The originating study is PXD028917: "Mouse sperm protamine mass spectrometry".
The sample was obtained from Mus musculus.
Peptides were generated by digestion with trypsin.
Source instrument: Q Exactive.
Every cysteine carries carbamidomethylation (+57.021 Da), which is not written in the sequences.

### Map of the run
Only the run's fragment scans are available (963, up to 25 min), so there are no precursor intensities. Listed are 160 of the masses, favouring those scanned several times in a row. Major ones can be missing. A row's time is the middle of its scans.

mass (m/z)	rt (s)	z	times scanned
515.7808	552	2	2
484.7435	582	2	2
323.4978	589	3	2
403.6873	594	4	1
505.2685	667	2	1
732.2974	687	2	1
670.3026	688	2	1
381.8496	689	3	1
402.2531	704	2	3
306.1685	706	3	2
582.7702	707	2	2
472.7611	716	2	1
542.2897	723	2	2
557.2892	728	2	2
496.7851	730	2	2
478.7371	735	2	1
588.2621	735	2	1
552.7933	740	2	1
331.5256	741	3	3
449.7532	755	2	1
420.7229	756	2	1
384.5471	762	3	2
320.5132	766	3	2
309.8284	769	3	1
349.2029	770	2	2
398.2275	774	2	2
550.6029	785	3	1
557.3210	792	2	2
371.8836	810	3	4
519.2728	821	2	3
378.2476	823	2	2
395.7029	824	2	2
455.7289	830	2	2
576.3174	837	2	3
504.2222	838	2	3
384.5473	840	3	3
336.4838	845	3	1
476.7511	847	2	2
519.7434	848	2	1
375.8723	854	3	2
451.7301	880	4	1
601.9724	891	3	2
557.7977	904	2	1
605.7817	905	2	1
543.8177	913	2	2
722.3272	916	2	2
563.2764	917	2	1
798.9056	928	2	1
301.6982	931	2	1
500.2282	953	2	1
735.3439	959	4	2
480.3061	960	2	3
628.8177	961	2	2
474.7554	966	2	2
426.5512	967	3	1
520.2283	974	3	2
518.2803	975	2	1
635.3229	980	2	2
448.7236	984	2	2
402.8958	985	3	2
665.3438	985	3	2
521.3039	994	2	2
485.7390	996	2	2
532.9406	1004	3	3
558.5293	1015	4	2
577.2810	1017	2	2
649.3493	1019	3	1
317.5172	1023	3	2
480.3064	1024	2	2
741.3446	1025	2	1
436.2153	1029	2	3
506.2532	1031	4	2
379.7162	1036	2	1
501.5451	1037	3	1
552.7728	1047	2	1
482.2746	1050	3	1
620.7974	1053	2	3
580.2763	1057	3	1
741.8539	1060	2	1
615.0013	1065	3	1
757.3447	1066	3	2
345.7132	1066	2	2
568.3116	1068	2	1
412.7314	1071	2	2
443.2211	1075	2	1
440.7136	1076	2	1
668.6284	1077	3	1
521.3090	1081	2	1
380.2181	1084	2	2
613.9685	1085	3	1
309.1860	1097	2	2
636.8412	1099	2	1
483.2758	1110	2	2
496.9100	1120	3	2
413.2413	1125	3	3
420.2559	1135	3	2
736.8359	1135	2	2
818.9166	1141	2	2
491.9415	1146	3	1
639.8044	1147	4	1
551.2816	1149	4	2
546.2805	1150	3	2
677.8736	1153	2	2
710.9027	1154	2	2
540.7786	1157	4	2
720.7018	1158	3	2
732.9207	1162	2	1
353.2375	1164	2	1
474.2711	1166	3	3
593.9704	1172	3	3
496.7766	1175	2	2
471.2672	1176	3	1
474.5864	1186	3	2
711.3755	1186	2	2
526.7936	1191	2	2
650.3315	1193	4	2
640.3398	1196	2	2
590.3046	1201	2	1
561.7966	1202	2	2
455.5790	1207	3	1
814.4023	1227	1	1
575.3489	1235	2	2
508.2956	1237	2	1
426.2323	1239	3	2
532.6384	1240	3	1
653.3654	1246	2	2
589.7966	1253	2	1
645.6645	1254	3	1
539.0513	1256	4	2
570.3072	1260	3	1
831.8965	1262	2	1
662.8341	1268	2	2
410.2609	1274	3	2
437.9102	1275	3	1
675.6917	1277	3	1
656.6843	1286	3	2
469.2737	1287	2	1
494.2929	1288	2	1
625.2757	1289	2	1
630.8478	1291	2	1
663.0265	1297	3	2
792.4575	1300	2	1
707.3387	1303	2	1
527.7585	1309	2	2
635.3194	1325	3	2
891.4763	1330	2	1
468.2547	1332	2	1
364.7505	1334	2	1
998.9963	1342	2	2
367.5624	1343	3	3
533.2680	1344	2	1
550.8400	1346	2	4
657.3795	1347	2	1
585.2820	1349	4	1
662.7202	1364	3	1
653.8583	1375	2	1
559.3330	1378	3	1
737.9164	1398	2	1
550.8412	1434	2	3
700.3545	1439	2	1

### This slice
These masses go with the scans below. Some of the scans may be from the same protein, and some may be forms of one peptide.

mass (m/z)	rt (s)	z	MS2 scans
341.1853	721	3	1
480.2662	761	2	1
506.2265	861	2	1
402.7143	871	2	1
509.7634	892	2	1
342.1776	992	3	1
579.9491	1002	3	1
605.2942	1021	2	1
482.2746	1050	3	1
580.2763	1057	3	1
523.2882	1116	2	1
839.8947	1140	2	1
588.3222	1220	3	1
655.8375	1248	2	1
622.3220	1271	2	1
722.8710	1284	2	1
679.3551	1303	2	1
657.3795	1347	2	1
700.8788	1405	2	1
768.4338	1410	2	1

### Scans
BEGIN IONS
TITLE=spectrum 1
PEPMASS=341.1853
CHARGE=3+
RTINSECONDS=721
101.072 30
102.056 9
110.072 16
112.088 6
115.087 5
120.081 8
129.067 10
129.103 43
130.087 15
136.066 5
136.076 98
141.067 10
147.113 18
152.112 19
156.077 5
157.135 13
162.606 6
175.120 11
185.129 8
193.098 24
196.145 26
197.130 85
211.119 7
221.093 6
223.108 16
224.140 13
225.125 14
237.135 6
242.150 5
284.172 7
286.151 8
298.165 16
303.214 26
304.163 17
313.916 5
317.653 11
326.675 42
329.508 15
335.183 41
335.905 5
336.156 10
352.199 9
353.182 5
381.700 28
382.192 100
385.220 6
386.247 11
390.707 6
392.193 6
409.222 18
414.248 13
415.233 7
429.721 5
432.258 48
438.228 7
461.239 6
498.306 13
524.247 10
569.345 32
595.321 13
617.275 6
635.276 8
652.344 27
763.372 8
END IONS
Ions assigned: 147.113 y1, 303.214 y2, 152.112 y2++, 432.258 y3, 595.321 y4, 298.165 y4++, 652.344 y5, 326.675 y5++, 390.707 y6++, 242.150 b2, 438.228 b7++, 129.103 y1-H2O, 130.087 y1-NH3, 414.248 y3-H2O, 415.233 y3-NH3, 763.372 y6-NH3, 381.700 y6-H2O++, 382.192 y6-NH3++, 224.140 b2-H2O, 225.125 b2-NH3, 352.199 b3-H2O, 353.182 b3-NH3, 409.222 b4-H2O, 101.072 a1, 335.183 precursor-H2O+++, 193.098 int GY-CO, 221.093 int GY, 286.151 int ER, 102.056 imm. E, 112.088 imm. R-NH3, 136.076 imm. Y
Best candidate: QLQGYERK (0.99)
Protein: Outer dense fiber protein 2 (Odf2, A3KGV1)

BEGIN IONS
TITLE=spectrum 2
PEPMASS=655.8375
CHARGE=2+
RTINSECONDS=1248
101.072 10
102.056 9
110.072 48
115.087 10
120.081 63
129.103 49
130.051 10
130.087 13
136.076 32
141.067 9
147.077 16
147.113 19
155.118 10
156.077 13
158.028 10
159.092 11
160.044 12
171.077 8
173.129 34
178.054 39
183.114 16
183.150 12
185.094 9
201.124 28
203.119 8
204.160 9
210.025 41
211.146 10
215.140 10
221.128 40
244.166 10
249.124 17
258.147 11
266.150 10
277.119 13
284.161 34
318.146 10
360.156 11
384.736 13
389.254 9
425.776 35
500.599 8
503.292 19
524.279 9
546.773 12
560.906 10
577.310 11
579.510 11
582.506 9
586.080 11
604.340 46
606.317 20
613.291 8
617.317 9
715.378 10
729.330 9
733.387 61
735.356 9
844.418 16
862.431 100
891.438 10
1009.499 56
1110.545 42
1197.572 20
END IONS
Ions assigned: 389.254 y3, 503.292 y4, 604.340 y5, 733.387 y6, 862.431 y7, 1009.499 y8, 1110.545 y9, 1197.572 y10, 201.124 b2, 215.140 y2-H2O, 715.378 y6-H2O, 844.418 y7-H2O, 546.773 y9-H2O++, 183.114 b2-H2O, 284.161 b3-H2O, 173.129 a2, 221.128 int TF-CO, 249.124 int TF, 277.119 int FE, 102.056 imm. E, 120.081 imm. F
Best candidate: LSTFEETNRTL (0.99)
Protein: Outer dense fiber protein 2 (Odf2, A3KGV1)

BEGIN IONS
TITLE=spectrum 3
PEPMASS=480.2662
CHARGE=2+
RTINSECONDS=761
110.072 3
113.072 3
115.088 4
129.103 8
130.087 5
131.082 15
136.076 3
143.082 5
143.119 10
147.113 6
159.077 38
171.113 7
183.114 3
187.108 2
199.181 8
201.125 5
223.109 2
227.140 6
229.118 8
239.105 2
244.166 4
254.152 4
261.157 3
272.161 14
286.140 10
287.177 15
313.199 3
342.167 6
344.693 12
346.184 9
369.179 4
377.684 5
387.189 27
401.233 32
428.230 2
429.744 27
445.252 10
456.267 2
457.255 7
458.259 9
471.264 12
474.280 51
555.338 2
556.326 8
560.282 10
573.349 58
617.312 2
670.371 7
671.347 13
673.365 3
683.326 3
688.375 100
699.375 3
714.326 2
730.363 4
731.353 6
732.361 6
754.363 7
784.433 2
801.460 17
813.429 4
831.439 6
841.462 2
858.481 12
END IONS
Ions assigned: 147.113 y1, 261.157 y2, 474.280 y4, 573.349 y5, 287.177 y5++, 688.375 y6, 344.693 y6++, 801.460 y7, 401.233 y7++, 858.481 y8, 429.744 y8++, 159.077 b2, 272.161 b3, 387.189 b4, 699.375 b7, 813.429 b8, 129.103 y1-H2O, 130.087 y1-NH3, 456.267 y4-H2O, 457.255 y4-NH3, 556.326 y5-NH3, 670.371 y6-H2O, 671.347 y6-NH3, 784.433 y7-NH3, 841.462 y8-NH3, 254.152 b3-H2O, 369.179 b4-H2O, 131.082 a2, 244.166 a3, 471.264 precursor-H2O++, 143.119 int GL-CO, 171.113 int GL, 201.125 int LD-CO, 229.118 int LD, 286.140 int GLD, 313.199 int VGR, 428.230 int DVGR
Best candidate: TGLDVGRNK (0.99)
Protein: Mitochondrial transcription rescue factor 1 (Mtres1, Q9CQF4)

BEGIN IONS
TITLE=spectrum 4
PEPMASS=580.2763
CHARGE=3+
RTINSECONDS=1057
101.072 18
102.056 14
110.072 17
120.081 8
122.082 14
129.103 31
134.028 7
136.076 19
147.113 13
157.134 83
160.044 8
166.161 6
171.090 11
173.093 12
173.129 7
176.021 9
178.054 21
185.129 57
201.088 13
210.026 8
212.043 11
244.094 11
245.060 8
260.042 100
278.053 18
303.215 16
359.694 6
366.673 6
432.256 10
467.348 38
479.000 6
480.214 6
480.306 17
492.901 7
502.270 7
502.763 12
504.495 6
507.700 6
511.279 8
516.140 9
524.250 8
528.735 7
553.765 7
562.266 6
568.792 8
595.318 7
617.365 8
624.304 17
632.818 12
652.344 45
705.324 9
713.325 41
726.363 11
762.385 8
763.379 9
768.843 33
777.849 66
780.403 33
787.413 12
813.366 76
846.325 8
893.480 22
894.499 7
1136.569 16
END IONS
Against scan 1, the neutral mass is about 717.27 Da heavier. The peaks in common include that scan's y1, y2, y3, y4 and y5.
Ions assigned: 147.113 y1, 303.215 y2, 432.256 y3, 595.318 y4, 652.344 y5, 780.403 y6, 893.480 y7, 511.279 y8++, 1136.569 y9, 568.792 y9++, 713.325 y11++, 777.849 y12++, 813.366 y13++, 185.129 b2, 846.325 b7, 129.103 y1-H2O, 762.385 y6-H2O, 763.379 y6-NH3, 502.270 y8-H2O++, 502.763 y8-NH3++, 624.304 y10-H2O++, 768.843 y12-H2O++, 157.134 a2, 173.093 int AE-CO, 201.088 int AE, 244.094 int DQ, 101.072 imm. Q, 102.056 imm. E, 136.076 imm. Y
Best candidate: LAECQ(deam)DQLQGYERK (0.98)
Protein: Outer dense fiber protein 2 (Odf2, A3KGV1)

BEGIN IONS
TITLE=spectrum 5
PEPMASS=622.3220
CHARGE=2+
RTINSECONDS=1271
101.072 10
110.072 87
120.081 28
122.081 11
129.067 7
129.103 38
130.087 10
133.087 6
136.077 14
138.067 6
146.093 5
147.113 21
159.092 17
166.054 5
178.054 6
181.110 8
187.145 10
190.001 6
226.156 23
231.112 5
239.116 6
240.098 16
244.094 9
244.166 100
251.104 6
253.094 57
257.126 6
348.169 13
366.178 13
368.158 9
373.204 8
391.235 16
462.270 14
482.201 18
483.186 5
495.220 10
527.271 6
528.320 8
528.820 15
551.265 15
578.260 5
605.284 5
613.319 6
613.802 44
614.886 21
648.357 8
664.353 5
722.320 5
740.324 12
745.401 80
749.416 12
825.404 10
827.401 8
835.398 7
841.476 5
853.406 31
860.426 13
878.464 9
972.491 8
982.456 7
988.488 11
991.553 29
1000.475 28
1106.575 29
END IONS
Ions assigned: 147.113 y1, 244.166 y2, 391.235 y3, 749.416 y7, 878.464 y8, 991.553 y9, 1106.575 y10, 253.094 b2, 366.178 b3, 495.220 b4, 740.324 b7, 853.406 b8, 1000.475 b9, 129.103 y1-H2O, 130.087 y1-NH3, 226.156 y2-H2O, 348.169 b3-H2O, 578.260 b5-H2O, 835.398 b8-H2O, 982.456 b9-H2O, 613.319 precursor-H2O++, 613.802 precursor-NH3++, 110.072 imm. H, 120.081 imm. F
Best candidate: HDLETSGLFPK (0.99)
Protein: Enkurin (Enkur, Q6SP97)

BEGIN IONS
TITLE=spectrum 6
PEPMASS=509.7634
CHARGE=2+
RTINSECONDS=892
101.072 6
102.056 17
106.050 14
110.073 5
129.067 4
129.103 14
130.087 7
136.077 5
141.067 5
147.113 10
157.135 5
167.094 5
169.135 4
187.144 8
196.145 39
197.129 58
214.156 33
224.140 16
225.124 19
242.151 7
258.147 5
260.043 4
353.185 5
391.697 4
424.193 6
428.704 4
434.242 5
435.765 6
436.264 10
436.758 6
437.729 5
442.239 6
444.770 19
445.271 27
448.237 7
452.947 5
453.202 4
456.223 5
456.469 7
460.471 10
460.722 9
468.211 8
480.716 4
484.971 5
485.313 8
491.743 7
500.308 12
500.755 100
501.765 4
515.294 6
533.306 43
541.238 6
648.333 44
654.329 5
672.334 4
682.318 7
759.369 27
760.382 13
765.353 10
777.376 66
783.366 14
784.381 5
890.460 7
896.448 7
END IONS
Ions assigned: 106.050 y1, 533.306 y5, 648.333 y6, 777.376 y7, 890.460 y8, 242.151 b2, 515.294 y5-H2O, 759.369 y7-H2O, 224.140 b2-H2O, 225.124 b2-NH3, 353.185 b3-H2O, 468.211 b4-H2O, 682.318 b6-NH3, 783.366 b7-NH3, 391.697 b7-H2O++, 896.448 b8-NH3, 448.237 b8-H2O++, 101.072 a1, 214.156 a2, 500.755 precursor-H2O++, 102.056 imm. E
Best candidate: QLEDGRTLS (0.99)
Protein: Ubiquitin-ribosomal protein eS31 fusion protein (Rps27a, P62983) (or a close relative)

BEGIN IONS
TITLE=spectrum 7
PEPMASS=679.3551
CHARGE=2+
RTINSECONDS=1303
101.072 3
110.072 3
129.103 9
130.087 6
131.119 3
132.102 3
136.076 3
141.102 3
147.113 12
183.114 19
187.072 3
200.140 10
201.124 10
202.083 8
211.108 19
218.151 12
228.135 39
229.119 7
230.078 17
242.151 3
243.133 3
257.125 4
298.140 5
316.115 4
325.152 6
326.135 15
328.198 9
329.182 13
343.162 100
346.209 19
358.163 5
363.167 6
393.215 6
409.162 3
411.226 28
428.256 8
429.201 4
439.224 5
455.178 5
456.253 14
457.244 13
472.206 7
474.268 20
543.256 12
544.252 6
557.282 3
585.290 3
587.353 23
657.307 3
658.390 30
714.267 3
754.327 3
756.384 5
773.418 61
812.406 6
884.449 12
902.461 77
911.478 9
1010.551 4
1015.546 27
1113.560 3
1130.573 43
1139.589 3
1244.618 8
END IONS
Ions assigned: 147.113 y1, 218.151 y2, 346.209 y3, 474.268 y4, 587.353 y5, 658.390 y6, 773.418 y7, 902.461 y8, 1015.546 y9, 1130.573 y10, 1244.618 y11, 228.135 b2, 343.162 b3, 585.290 b5, 129.103 y1-H2O, 130.087 y1-NH3, 201.124 y2-NH3, 328.198 y3-H2O, 329.182 y3-NH3, 457.244 y4-NH3, 756.384 y7-NH3, 557.282 y10-NH3++, 211.108 b2-NH3, 325.152 b3-H2O, 326.135 b3-NH3, 439.224 b4-NH3, 754.327 b7-NH3, 200.140 a2, 187.072 int DA, 202.083 int ND-CO, 229.119 int DL, 230.078 int ND, 242.151 int LQ, 243.133 int LE, 257.125 int QQ, 316.115 int EDA, 358.163 int DLE, 429.201 int LEDA, 472.206 int NDLE, 101.072 imm. Q
Best candidate: LNDLEDALQQAK (0.99)
Protein: Keratin, type II cytoskeletal 1 (KRT1, P04264, Homo sapiens) (or a close relative), a common contaminant

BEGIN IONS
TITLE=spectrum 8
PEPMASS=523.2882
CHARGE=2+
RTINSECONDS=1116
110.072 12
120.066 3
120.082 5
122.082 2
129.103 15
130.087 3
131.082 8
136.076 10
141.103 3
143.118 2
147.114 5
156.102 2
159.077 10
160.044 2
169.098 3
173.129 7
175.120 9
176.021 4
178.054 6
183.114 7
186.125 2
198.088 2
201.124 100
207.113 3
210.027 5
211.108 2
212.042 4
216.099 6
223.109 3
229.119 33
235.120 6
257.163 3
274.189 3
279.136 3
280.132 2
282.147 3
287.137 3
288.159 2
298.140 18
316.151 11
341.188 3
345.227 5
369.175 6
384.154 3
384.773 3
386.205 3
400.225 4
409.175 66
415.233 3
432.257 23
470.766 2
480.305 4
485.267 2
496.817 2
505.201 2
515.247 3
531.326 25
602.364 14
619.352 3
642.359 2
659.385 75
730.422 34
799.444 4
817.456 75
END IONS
Ions assigned: 175.120 y1, 274.189 y2, 345.227 y3, 432.257 y4, 531.326 y5, 602.364 y6, 659.385 y7, 730.422 y8, 817.456 y9, 229.119 b2, 316.151 b3, 515.247 b6, 257.163 y2-NH3, 415.233 y4-NH3, 642.359 y7-NH3, 799.444 y9-H2O, 400.225 y9-H2O++, 211.108 b2-H2O, 298.140 b3-H2O, 369.175 b4-H2O, 201.124 a2, 288.159 a3, 131.082 int SA-CO, 159.077 int SA, 198.088 int SAG-H2O, 216.099 int SAG, 287.137 int SAGA
Best candidate: DLSAGAVSAVR (0.99)
Protein: Isoaspartyl peptidase/L-asparaginase (Asrgl1, Q8C0M9)

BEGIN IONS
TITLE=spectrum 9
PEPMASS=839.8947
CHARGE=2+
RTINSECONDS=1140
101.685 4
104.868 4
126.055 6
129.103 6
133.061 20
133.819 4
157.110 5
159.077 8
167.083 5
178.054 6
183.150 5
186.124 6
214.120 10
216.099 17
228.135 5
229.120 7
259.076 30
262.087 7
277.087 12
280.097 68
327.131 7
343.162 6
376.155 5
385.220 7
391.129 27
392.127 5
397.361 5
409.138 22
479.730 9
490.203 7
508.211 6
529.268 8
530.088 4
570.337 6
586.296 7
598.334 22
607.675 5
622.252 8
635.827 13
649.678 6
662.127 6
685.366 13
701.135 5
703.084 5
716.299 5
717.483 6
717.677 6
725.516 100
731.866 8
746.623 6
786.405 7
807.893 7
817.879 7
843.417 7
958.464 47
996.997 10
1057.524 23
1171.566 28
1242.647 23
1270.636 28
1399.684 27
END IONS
Ions assigned: 133.061 y1, 280.097 y2, 409.138 y3, 508.211 y4, 622.252 y5, 229.120 b2, 385.220 b3, 598.334 b5, 685.366 b6, 786.405 b7, 843.417 b8, 958.464 b9, 479.730 b9++, 1057.524 b10, 529.268 b10++, 1171.566 b11, 586.296 b11++, 1270.636 b12, 635.827 b12++, 1399.684 b13, 216.099 y2-CH4SO, 262.087 y2-H2O, 391.129 y3-H2O, 490.203 y4-H2O, 570.337 a5, 1242.647 a12, 807.893 precursor-CH4SO++, 159.077 int TG, 186.124 int NV-CO, 214.120 int NV, 259.076 int EM(ox)-H2O, 277.087 int EM(ox), 343.162 int NVE, 376.155 int VEM(ox)
Best candidate: DLRNVSTGDVNVEM(ox)N (0.99)
Protein: Keratin, type I cytoskeletal 10 (KRT10, P13645, Homo sapiens) (or a close relative), a common contaminant

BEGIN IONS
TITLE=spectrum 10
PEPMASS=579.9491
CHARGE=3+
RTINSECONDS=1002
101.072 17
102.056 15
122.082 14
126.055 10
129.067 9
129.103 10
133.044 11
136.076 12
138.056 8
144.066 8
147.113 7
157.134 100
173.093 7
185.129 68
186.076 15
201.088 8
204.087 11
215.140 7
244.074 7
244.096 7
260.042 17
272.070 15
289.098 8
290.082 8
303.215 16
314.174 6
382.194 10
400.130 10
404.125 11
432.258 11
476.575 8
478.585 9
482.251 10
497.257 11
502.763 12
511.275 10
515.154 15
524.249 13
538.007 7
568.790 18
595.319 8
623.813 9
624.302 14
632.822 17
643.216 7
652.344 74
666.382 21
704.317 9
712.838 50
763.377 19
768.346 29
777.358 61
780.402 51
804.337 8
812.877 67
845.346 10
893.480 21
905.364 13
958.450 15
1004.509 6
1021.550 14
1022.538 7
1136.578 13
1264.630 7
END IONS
Against scan 4, the neutral mass is about 0.98 Da lighter. Shared peaks include that scan's y3, y4, y5, y6, y7, y8++, y9 and y9++. Shifted by that mass, divided by the ion's charge: scan 4's b7 to 845.346, y11++ to 712.838, y12++ to 777.358, y13++ to 812.877.
Ions assigned: 147.113 y1, 303.215 y2, 432.258 y3, 595.319 y4, 652.344 y5, 780.402 y6, 893.480 y7, 1021.550 y8, 511.275 y8++, 1136.578 y9, 568.790 y9++, 1264.630 y10, 632.822 y10++, 712.838 y11++, 777.358 y12++, 812.877 y13++, 185.129 b2, 314.174 b3, 845.346 b7, 129.103 y1-H2O, 763.377 y6-NH3, 382.194 y6-NH3++, 1004.509 y8-NH3, 502.763 y8-NH3++, 623.813 y10-H2O++, 624.302 y10-NH3++, 704.317 y11-NH3++, 768.346 y12-H2O++, 157.134 a2, 173.093 int AE-CO, 201.088 int AE, 244.096 int QD, 272.070 int EC-H2O, 289.098 int CQ, 290.082 int EC, 404.125 int CQD, 101.072 imm. Q, 102.056 imm. E, 133.044 imm. C(cam), 136.076 imm. Y
Best candidate: LAECQDQLQGYERK (0.99)
Protein: Outer dense fiber protein 2 (Odf2, A3KGV1)

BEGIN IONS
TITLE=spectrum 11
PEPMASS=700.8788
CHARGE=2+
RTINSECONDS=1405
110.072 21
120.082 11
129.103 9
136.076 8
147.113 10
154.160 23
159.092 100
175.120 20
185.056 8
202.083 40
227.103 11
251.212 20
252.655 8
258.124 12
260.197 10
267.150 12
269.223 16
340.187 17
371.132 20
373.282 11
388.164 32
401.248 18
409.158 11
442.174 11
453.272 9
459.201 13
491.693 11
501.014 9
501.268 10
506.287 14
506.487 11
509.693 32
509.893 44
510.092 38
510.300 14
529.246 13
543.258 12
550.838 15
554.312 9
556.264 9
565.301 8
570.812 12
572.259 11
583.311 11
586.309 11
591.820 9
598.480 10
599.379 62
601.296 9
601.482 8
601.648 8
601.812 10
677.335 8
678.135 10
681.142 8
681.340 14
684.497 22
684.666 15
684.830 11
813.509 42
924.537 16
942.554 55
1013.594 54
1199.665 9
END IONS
Ions assigned: 147.113 y1, 260.197 y2, 373.282 y3, 599.379 y5, 813.509 y7, 942.554 y8, 1013.594 y9, 1199.665 y10, 202.083 b2, 388.164 b3, 459.201 b4, 129.103 y1-H2O, 924.537 y8-H2O, 591.820 y10-NH3++, 185.056 b2-NH3, 442.174 b4-NH3, 227.103 int PE, 258.124 int WA, 340.187 int PEL, 453.272 int PELL, 159.092 imm. W
Best candidate: SNWAELTPELLK (0.99)
Protein: Ropporin-1 (Ropn1, Q9ESG2)

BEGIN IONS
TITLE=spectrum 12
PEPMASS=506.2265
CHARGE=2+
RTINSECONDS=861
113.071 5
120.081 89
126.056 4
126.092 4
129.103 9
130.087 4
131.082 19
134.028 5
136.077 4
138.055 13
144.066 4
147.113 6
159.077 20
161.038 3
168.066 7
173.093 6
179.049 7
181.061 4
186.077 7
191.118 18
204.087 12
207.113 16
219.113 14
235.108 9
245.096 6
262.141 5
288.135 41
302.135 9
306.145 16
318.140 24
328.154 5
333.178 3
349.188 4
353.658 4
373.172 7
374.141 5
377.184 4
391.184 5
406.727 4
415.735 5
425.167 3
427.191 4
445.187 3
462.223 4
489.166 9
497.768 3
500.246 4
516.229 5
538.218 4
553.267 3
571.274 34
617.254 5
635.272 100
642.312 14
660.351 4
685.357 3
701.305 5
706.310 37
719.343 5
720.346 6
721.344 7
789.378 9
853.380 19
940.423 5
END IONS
Ions assigned: 147.113 y1, 262.141 y2, 391.184 y3, 538.218 y4, 635.272 y5, 318.140 y5++, 706.310 y6, 353.658 y6++, 853.380 y7, 427.191 y7++, 159.077 b2, 306.145 b3, 377.184 b4, 129.103 y1-H2O, 130.087 y1-NH3, 373.172 y3-H2O, 571.274 y5-CH4SO, 642.312 y6-CH4SO, 789.378 y7-CH4SO, 288.135 b3-H2O, 131.082 a2, 349.188 a4, 191.118 int FA-CO, 207.113 int SF-CO, 219.113 int FA, 235.108 int SF, 245.096 int PM(ox), 374.141 int PM(ox)E, 489.166 int PM(ox)ED, 120.081 imm. F
Best candidate: ASFAPM(ox)EDK (0.99)
Protein: Outer dense fiber protein 2 (Odf2, A3KGV1)

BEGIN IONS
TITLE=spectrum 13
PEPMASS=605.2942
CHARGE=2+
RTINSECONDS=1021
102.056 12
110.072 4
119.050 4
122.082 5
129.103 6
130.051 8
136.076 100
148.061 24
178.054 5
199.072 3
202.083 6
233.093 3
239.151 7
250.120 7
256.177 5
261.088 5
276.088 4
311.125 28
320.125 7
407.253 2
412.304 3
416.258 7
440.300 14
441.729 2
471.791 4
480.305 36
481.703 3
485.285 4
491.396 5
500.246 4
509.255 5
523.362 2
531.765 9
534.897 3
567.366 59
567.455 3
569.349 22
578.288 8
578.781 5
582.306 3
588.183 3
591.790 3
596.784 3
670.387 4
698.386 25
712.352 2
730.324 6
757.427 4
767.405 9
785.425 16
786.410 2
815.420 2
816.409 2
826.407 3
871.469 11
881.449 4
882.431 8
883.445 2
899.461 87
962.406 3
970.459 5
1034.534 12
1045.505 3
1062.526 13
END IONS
Ions assigned: 148.061 y1, 311.125 y2, 256.177 b2, 440.300 b4, 698.386 b6, 785.425 b7, 899.461 b8, 1062.526 b9, 531.765 b9++, 130.051 y1-H2O, 239.151 b2-NH3, 767.405 b7-H2O, 881.449 b8-H2O, 882.431 b8-NH3, 1045.505 b9-NH3, 412.304 a4, 670.387 a6, 757.427 a7, 871.469 a8, 1034.534 a9, 596.784 precursor-NH3++, 202.083 int SN, 102.056 imm. E, 136.076 imm. Y
Best candidate: VRALEESNYE (0.99)
Protein: Keratin, type I cytoskeletal 10 (KRT10, P13645, Homo sapiens) (or a close relative), a common contaminant

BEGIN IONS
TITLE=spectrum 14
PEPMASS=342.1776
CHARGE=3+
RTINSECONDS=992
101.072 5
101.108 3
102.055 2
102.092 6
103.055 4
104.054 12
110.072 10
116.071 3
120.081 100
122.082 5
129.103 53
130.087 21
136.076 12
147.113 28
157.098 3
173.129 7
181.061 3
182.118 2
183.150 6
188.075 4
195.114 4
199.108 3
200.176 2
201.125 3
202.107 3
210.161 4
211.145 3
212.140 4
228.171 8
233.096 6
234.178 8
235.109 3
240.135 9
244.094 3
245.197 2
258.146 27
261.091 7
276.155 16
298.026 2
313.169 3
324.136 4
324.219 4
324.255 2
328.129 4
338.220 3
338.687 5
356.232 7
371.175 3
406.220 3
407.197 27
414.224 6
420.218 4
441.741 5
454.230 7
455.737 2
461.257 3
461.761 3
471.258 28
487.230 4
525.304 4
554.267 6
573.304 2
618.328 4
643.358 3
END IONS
Ions assigned: 147.113 y1, 276.155 y2, 407.197 y3, 554.267 y4, 228.171 b2, 356.232 b3, 471.258 b4, 618.328 b5, 129.103 y1-H2O, 130.087 y1-NH3, 258.146 y2-H2O, 210.161 b2-H2O, 211.145 b2-NH3, 338.220 b3-H2O, 454.230 b4-NH3, 101.108 a1, 200.176 a2, 233.096 int ME-CO, 244.094 int QD, 261.091 int ME, 101.072 imm. Q, 102.055 imm. E, 104.054 imm. M, 120.081 imm. F
Best candidate: KVQDFMEK (0.99)
Protein: Phospholipase B-like 1 (Plbd1, Q8VCI0)

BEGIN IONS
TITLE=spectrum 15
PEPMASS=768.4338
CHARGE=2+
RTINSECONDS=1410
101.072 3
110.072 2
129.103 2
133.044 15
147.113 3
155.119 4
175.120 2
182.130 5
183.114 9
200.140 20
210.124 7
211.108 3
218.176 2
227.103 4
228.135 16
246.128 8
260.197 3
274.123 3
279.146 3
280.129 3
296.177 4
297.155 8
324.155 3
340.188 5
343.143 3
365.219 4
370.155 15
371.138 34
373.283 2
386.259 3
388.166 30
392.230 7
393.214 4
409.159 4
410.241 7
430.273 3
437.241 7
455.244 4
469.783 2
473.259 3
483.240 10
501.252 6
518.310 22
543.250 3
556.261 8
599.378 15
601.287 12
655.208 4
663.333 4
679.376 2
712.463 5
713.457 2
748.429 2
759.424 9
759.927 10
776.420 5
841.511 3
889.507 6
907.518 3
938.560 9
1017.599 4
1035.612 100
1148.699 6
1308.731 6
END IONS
Ions assigned: 147.113 y1, 260.197 y2, 373.283 y3, 599.378 y5, 712.463 y6, 841.511 y7, 938.560 y8, 469.783 y8++, 1035.612 y9, 518.310 y9++, 1148.699 y10, 1308.731 y11, 228.135 b2, 388.166 b3, 501.252 b4, 129.103 y1-H2O, 1017.599 y9-H2O, 210.124 b2-H2O, 211.108 b2-NH3, 370.155 b3-H2O, 371.138 b3-NH3, 483.240 b4-H2O, 101.072 a1, 200.140 a2, 473.259 a4, 759.424 precursor-H2O++, 227.103 int PE, 246.128 int CI-CO, 274.123 int CI, 324.155 int PPE, 340.188 int PEL, 437.241 int IPPE, 663.333 int PPELPE, 133.044 imm. C(cam), 759.927 precursor-H2O++ isotope
Best candidate: QVCIPPELPELLK (0.99)
Protein: Ropporin-1 (Ropn1, Q9ESG2)

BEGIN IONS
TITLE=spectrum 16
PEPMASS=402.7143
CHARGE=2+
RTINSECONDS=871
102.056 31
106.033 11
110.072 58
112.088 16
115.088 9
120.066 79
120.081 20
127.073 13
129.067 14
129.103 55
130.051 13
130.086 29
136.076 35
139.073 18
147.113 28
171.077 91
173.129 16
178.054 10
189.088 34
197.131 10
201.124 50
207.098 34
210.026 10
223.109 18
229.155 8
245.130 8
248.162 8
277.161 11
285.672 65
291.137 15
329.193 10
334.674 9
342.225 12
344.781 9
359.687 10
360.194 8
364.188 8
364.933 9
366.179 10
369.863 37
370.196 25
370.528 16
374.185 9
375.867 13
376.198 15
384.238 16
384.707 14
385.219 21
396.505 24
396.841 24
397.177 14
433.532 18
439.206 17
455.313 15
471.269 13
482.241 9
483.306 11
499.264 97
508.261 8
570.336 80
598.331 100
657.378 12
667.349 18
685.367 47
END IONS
Compared with scan 9, this peptide measures about 874.36 Da lighter. Shared peaks include scan 9's b3, b5 and b6.
Ions assigned: 120.066 y1, 207.098 y2, 385.219 b3, 499.264 b4, 598.331 b5, 685.367 b6, 102.056 y1-H2O, 189.088 y2-H2O, 482.241 b4-NH3, 667.349 b6-H2O, 334.674 b6-NH3++, 201.124 a2, 471.269 a4, 570.336 a5, 384.238 int LRN, 483.306 int LRNV, 112.088 imm. R-NH3
Best candidate: DLRNVST (0.95)
Protein: Keratin, type I cytoskeletal 10 (KRT10, P13645, Homo sapiens) (or a close relative), a common contaminant

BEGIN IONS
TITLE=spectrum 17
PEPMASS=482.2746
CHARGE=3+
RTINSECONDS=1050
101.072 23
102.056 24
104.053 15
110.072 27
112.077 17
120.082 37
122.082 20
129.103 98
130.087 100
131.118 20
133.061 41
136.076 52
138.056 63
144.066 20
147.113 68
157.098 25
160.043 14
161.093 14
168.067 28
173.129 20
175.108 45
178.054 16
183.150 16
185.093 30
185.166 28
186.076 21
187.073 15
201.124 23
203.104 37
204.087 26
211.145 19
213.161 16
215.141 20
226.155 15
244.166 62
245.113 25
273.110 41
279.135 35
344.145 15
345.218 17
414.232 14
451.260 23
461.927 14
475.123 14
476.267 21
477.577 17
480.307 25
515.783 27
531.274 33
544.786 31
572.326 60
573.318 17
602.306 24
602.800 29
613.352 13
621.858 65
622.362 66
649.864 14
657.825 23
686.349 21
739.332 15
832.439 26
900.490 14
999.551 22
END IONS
Ions assigned: 147.113 y1, 244.166 y2, 345.218 y3, 451.260 y8++, 515.783 y9++, 572.326 y10++, 621.858 y11++, 203.104 b2, 129.103 y1-H2O, 130.087 y1-NH3, 226.155 y2-H2O, 414.232 y7-NH3++, 185.093 b2-H2O, 175.108 a2, 476.267 precursor-H2O+++, 102.056 imm. E, 622.362 y11++ isotope
Best candidate: TTVIEGRITETPK (0.99)
Protein: Large ribosomal subunit protein mL66 (Mrps18a, Q99N85)

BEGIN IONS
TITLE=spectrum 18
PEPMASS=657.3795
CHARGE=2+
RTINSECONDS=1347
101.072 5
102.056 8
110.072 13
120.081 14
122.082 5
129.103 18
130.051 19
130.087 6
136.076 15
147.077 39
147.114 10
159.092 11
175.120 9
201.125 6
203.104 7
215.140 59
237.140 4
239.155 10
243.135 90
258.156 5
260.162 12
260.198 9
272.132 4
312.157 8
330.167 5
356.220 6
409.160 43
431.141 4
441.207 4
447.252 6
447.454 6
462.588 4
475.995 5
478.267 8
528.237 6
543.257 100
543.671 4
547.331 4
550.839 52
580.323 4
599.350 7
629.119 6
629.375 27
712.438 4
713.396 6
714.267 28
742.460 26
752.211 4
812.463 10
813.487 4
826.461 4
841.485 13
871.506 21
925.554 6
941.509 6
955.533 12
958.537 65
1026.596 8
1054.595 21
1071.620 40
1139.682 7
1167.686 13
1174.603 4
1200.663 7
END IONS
Ions assigned: 147.077 y1, 260.162 y2, 629.375 y5, 742.460 y6, 871.506 y7, 958.537 y8, 1071.620 y9, 1200.663 y10, 243.135 b2, 356.220 b3, 955.533 b8, 478.267 b8++, 1054.595 b9, 1167.686 b10, 130.051 y1-NH3, 941.509 y8-NH3, 215.140 a2, 1026.596 a9, 1139.682 a10, 201.125 int IS, 312.157 int EIS-H2O, 330.167 int EIS, 101.072 imm. Q, 102.056 imm. E
Best candidate: IEISELNRVIQ (0.99)
Protein: Keratin, type II cytoskeletal 1 (KRT1, P04264, Homo sapiens) (or a close relative), a common contaminant

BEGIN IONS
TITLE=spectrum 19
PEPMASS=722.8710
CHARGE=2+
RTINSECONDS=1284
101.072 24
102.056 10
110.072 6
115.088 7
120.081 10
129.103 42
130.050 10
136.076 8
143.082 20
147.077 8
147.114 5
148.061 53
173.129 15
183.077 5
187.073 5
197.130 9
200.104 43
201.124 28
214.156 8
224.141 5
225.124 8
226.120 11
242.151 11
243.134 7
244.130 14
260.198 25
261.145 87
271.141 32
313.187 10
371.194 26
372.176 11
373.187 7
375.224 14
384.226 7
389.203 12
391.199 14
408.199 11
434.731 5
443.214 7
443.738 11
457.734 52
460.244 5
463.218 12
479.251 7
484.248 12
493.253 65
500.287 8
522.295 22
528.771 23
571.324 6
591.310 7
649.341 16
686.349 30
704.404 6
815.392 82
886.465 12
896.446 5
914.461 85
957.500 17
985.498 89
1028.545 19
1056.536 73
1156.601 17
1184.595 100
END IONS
Ions assigned: 148.061 y1, 261.145 y2, 389.203 y3, 460.244 y4, 500.287 b4, 571.324 b5, 686.349 b6, 815.392 b7, 408.199 b7++, 914.461 b8, 457.734 b8++, 985.498 b9, 493.253 b9++, 1056.536 b10, 528.771 b10++, 1184.595 b11, 649.341 b12++, 130.050 y1-H2O, 243.134 y2-H2O, 371.194 y3-H2O, 372.176 y3-NH3, 443.214 y4-NH3, 896.446 b8-H2O, 484.248 b9-H2O++, 886.465 a8, 957.500 a9, 1028.545 a10, 1156.601 a11, 115.088 int AA-CO, 143.082 int AA, 187.073 int AD, 200.104 int AQ, 214.156 int QL-CO, 242.151 int QL, 271.141 int AAQ, 313.187 int AQL, 384.226 int AAQL, 101.072 imm. Q, 102.056 imm. E
Best candidate: TRLEADEVAAQLE (0.99)
Protein: Outer dense fiber protein 2 (Odf2, A3KGV1)

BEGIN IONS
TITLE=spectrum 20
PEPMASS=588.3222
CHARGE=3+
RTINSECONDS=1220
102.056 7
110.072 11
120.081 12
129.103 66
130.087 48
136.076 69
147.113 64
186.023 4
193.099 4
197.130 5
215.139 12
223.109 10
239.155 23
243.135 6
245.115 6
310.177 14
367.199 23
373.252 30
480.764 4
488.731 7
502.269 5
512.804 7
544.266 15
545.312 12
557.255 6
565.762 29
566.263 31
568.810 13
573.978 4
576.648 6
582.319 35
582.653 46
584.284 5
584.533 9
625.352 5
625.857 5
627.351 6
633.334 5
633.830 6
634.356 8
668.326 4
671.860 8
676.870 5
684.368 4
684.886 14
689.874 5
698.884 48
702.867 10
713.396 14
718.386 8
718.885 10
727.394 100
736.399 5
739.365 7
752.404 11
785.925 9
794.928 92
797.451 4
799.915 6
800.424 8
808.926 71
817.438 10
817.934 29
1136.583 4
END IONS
Ions assigned: 147.113 y1, 310.177 y2, 367.199 y3, 668.326 y6, 739.365 y7, 568.810 y11++, 633.334 y12++, 243.135 b2, 627.351 b5, 684.368 b6, 797.451 b7, 512.804 b9++, 634.356 b12++, 698.884 b13++, 727.394 b14++, 808.926 b15++, 129.103 y1-H2O, 130.087 y1-NH3, 702.867 y13-NH3++, 752.404 y14-NH3++, 625.352 b12-H2O++, 625.857 b12-NH3++, 689.874 b13-H2O++, 718.386 b14-H2O++, 718.885 b14-NH3++, 799.915 b15-H2O++, 102.056 a1, 215.139 a2, 582.319 precursor-H2O+++, 582.653 precursor-NH3+++, 136.076 imm. Y, 633.830 y12++ isotope
Best candidate: ELVREGIARAATEGYK (0.99)
Protein: Isoaspartyl peptidase/L-asparaginase (Asrgl1, Q8C0M9)

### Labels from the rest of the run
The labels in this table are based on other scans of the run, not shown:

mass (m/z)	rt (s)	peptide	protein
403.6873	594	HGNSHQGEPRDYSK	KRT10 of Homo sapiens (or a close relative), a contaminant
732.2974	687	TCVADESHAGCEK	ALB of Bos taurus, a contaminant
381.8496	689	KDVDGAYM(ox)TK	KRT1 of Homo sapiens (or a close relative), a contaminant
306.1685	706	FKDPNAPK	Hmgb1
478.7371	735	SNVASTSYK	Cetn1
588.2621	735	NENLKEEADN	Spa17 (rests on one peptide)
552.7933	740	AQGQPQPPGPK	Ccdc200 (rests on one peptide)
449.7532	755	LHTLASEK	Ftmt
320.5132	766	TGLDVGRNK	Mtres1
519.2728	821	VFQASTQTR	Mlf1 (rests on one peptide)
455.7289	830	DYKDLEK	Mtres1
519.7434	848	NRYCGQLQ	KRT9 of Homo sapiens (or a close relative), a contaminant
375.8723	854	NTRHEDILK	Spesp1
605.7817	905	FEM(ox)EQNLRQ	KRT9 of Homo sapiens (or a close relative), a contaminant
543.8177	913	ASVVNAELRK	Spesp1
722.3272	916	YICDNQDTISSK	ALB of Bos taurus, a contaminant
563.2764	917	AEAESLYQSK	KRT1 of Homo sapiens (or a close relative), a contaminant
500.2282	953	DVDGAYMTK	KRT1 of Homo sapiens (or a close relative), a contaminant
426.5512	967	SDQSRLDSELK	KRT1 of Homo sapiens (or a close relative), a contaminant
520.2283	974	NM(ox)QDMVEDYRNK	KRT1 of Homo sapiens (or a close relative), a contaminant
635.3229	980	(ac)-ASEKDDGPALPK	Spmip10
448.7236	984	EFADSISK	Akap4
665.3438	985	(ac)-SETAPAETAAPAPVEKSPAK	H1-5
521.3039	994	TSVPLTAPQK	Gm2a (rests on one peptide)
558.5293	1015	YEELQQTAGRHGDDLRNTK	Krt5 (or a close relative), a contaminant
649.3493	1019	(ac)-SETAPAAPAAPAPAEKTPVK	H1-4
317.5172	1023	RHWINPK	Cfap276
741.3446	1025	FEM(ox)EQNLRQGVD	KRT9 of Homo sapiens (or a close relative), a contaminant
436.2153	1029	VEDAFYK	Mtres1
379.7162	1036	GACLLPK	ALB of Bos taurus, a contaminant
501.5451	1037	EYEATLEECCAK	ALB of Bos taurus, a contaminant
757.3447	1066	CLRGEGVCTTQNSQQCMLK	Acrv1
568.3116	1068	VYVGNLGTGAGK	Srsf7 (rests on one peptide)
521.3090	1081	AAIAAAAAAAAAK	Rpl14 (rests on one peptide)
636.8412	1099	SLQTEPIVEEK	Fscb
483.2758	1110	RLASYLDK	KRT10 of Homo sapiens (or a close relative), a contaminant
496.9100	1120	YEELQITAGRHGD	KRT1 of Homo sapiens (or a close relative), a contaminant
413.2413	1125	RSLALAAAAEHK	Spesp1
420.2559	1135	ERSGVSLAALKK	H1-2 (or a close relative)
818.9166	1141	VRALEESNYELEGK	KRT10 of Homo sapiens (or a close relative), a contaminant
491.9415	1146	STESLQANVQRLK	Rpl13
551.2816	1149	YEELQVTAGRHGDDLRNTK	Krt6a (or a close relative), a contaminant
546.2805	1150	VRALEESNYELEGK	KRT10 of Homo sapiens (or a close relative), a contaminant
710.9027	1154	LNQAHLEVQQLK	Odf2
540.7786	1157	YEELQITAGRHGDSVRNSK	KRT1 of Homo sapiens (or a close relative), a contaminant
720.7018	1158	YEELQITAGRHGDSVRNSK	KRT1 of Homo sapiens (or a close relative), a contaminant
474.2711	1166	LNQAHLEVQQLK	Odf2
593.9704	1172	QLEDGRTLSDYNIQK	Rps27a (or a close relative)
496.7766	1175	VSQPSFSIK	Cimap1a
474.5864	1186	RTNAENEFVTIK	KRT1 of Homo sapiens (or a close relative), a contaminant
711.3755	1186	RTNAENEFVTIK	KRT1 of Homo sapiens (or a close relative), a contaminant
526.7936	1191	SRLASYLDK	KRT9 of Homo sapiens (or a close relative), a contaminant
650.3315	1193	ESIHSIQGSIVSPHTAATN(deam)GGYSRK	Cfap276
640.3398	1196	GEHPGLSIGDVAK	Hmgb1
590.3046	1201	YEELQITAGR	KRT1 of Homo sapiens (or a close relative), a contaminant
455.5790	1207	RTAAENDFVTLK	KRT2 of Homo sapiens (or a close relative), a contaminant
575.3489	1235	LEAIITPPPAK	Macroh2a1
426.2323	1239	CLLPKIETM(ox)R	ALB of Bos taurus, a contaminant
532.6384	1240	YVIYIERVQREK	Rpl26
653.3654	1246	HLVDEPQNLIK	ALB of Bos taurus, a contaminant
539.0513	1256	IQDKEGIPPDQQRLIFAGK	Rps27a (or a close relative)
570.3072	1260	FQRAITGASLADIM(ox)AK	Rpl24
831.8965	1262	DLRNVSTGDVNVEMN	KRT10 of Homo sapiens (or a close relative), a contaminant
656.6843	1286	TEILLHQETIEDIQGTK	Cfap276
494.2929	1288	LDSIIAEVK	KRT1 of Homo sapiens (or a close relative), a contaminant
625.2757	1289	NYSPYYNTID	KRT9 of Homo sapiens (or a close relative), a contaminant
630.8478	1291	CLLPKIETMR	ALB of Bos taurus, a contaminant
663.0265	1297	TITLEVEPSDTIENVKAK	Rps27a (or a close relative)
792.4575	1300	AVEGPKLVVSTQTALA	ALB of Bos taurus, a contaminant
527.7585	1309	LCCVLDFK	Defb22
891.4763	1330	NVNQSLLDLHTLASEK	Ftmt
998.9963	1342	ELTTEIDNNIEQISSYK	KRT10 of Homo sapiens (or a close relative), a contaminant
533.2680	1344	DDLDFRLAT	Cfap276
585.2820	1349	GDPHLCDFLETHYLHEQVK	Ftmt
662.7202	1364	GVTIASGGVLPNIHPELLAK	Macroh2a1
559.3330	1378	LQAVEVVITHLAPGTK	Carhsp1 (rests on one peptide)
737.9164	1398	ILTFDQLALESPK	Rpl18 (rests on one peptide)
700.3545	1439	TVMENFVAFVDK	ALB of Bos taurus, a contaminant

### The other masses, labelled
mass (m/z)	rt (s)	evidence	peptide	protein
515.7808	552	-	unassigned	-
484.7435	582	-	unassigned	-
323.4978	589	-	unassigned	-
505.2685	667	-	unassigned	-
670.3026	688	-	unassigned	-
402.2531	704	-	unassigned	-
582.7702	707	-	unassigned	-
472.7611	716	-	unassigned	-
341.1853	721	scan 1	QLQGYERK	Odf2
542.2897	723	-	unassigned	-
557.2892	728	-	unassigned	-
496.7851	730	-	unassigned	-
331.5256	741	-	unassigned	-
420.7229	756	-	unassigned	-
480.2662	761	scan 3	TGLDVGRNK	Mtres1
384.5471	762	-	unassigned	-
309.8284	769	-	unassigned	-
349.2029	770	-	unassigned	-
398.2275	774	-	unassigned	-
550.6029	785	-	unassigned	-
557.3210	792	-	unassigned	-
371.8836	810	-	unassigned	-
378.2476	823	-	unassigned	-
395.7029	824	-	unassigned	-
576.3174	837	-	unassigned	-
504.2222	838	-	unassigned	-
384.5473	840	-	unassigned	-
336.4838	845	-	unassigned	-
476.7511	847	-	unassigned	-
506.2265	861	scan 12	ASFAPM(ox)EDK	Odf2
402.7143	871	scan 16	DLRNVST	KRT10 of Homo sapiens (or a close relative), a contaminant
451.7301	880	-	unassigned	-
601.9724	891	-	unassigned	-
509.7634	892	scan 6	QLEDGRTLS	Rps27a (or a close relative)
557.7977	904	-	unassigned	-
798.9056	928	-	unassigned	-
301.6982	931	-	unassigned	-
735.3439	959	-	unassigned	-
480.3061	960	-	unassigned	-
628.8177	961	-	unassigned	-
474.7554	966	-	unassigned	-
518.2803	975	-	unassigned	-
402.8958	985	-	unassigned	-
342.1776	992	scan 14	KVQDFMEK	Plbd1
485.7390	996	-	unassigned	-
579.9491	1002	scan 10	LAECQDQLQGYERK	Odf2
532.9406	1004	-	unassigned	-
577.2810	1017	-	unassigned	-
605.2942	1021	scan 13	VRALEESNYE	KRT10 of Homo sapiens (or a close relative), a contaminant
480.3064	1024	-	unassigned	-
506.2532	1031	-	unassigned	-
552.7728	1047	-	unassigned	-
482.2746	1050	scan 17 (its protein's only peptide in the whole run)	TTVIEGRITETPK	Mrps18a (rests on one peptide)
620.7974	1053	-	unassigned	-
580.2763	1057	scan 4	LAECQ(deam)DQLQGYERK	Odf2
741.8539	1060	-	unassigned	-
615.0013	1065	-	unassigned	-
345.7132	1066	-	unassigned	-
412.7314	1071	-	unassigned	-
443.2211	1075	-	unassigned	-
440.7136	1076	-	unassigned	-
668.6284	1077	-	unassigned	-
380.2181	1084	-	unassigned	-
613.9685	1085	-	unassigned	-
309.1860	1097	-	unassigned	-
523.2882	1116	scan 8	DLSAGAVSAVR	Asrgl1
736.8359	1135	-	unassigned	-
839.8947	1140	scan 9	DLRNVSTGDVNVEM(ox)N	KRT10 of Homo sapiens (or a close relative), a contaminant
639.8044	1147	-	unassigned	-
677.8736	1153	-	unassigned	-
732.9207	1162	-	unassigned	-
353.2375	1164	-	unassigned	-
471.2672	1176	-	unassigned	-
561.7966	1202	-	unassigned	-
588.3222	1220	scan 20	ELVREGIARAATEGYK	Asrgl1
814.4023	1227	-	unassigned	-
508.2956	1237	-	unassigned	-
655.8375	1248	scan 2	LSTFEETNRTL	Odf2
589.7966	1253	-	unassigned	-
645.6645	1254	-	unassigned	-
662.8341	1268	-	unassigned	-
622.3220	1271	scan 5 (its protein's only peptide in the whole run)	HDLETSGLFPK	Enkur (rests on one peptide)
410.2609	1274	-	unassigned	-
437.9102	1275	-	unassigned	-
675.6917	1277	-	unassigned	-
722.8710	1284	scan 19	TRLEADEVAAQLE	Odf2
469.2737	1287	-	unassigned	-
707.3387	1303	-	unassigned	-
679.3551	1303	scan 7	LNDLEDALQQAK	KRT1 of Homo sapiens (or a close relative), a contaminant
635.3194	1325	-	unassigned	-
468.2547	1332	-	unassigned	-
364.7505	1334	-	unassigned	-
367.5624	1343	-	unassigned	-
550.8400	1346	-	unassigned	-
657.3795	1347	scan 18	IEISELNRVIQ	KRT1 of Homo sapiens (or a close relative), a contaminant
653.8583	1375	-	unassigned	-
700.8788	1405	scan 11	SNWAELTPELLK	Ropn1
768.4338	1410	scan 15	QVCIPPELPELLK	Ropn1
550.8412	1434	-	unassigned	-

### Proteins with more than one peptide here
- Scans 1, 2, 4, 10, 12 and 19: 5 peptides of Outer dense fiber protein 2 (Odf2, A3KGV1). These scans cover residues 260-270, 513-521, 553-565 and 610-623 of its 830 residues.
- Scans 7 and 18: 2 peptides of Keratin, type II cytoskeletal 1 (KRT1, P04264, Homo sapiens), a common contaminant. These scans cover residues 396-406 and 444-455 of its 644 residues.
- Scans 8 and 20: 2 peptides of Isoaspartyl peptidase/L-asparaginase (Asrgl1, Q8C0M9). These scans cover residues 38-53 and 103-113 of its 326 residues.
- Scans 9, 13 and 16: 3 peptides of Keratin, type I cytoskeletal 10 (KRT10, P13645, Homo sapiens), a common contaminant. These scans cover residues 164-173 and 293-307 of its 584 residues.
- Scans 11 and 15: 2 peptides of Ropporin-1 (Ropn1, Q9ESG2). These scans cover residues 7-19 and 62-73 of its 212 residues.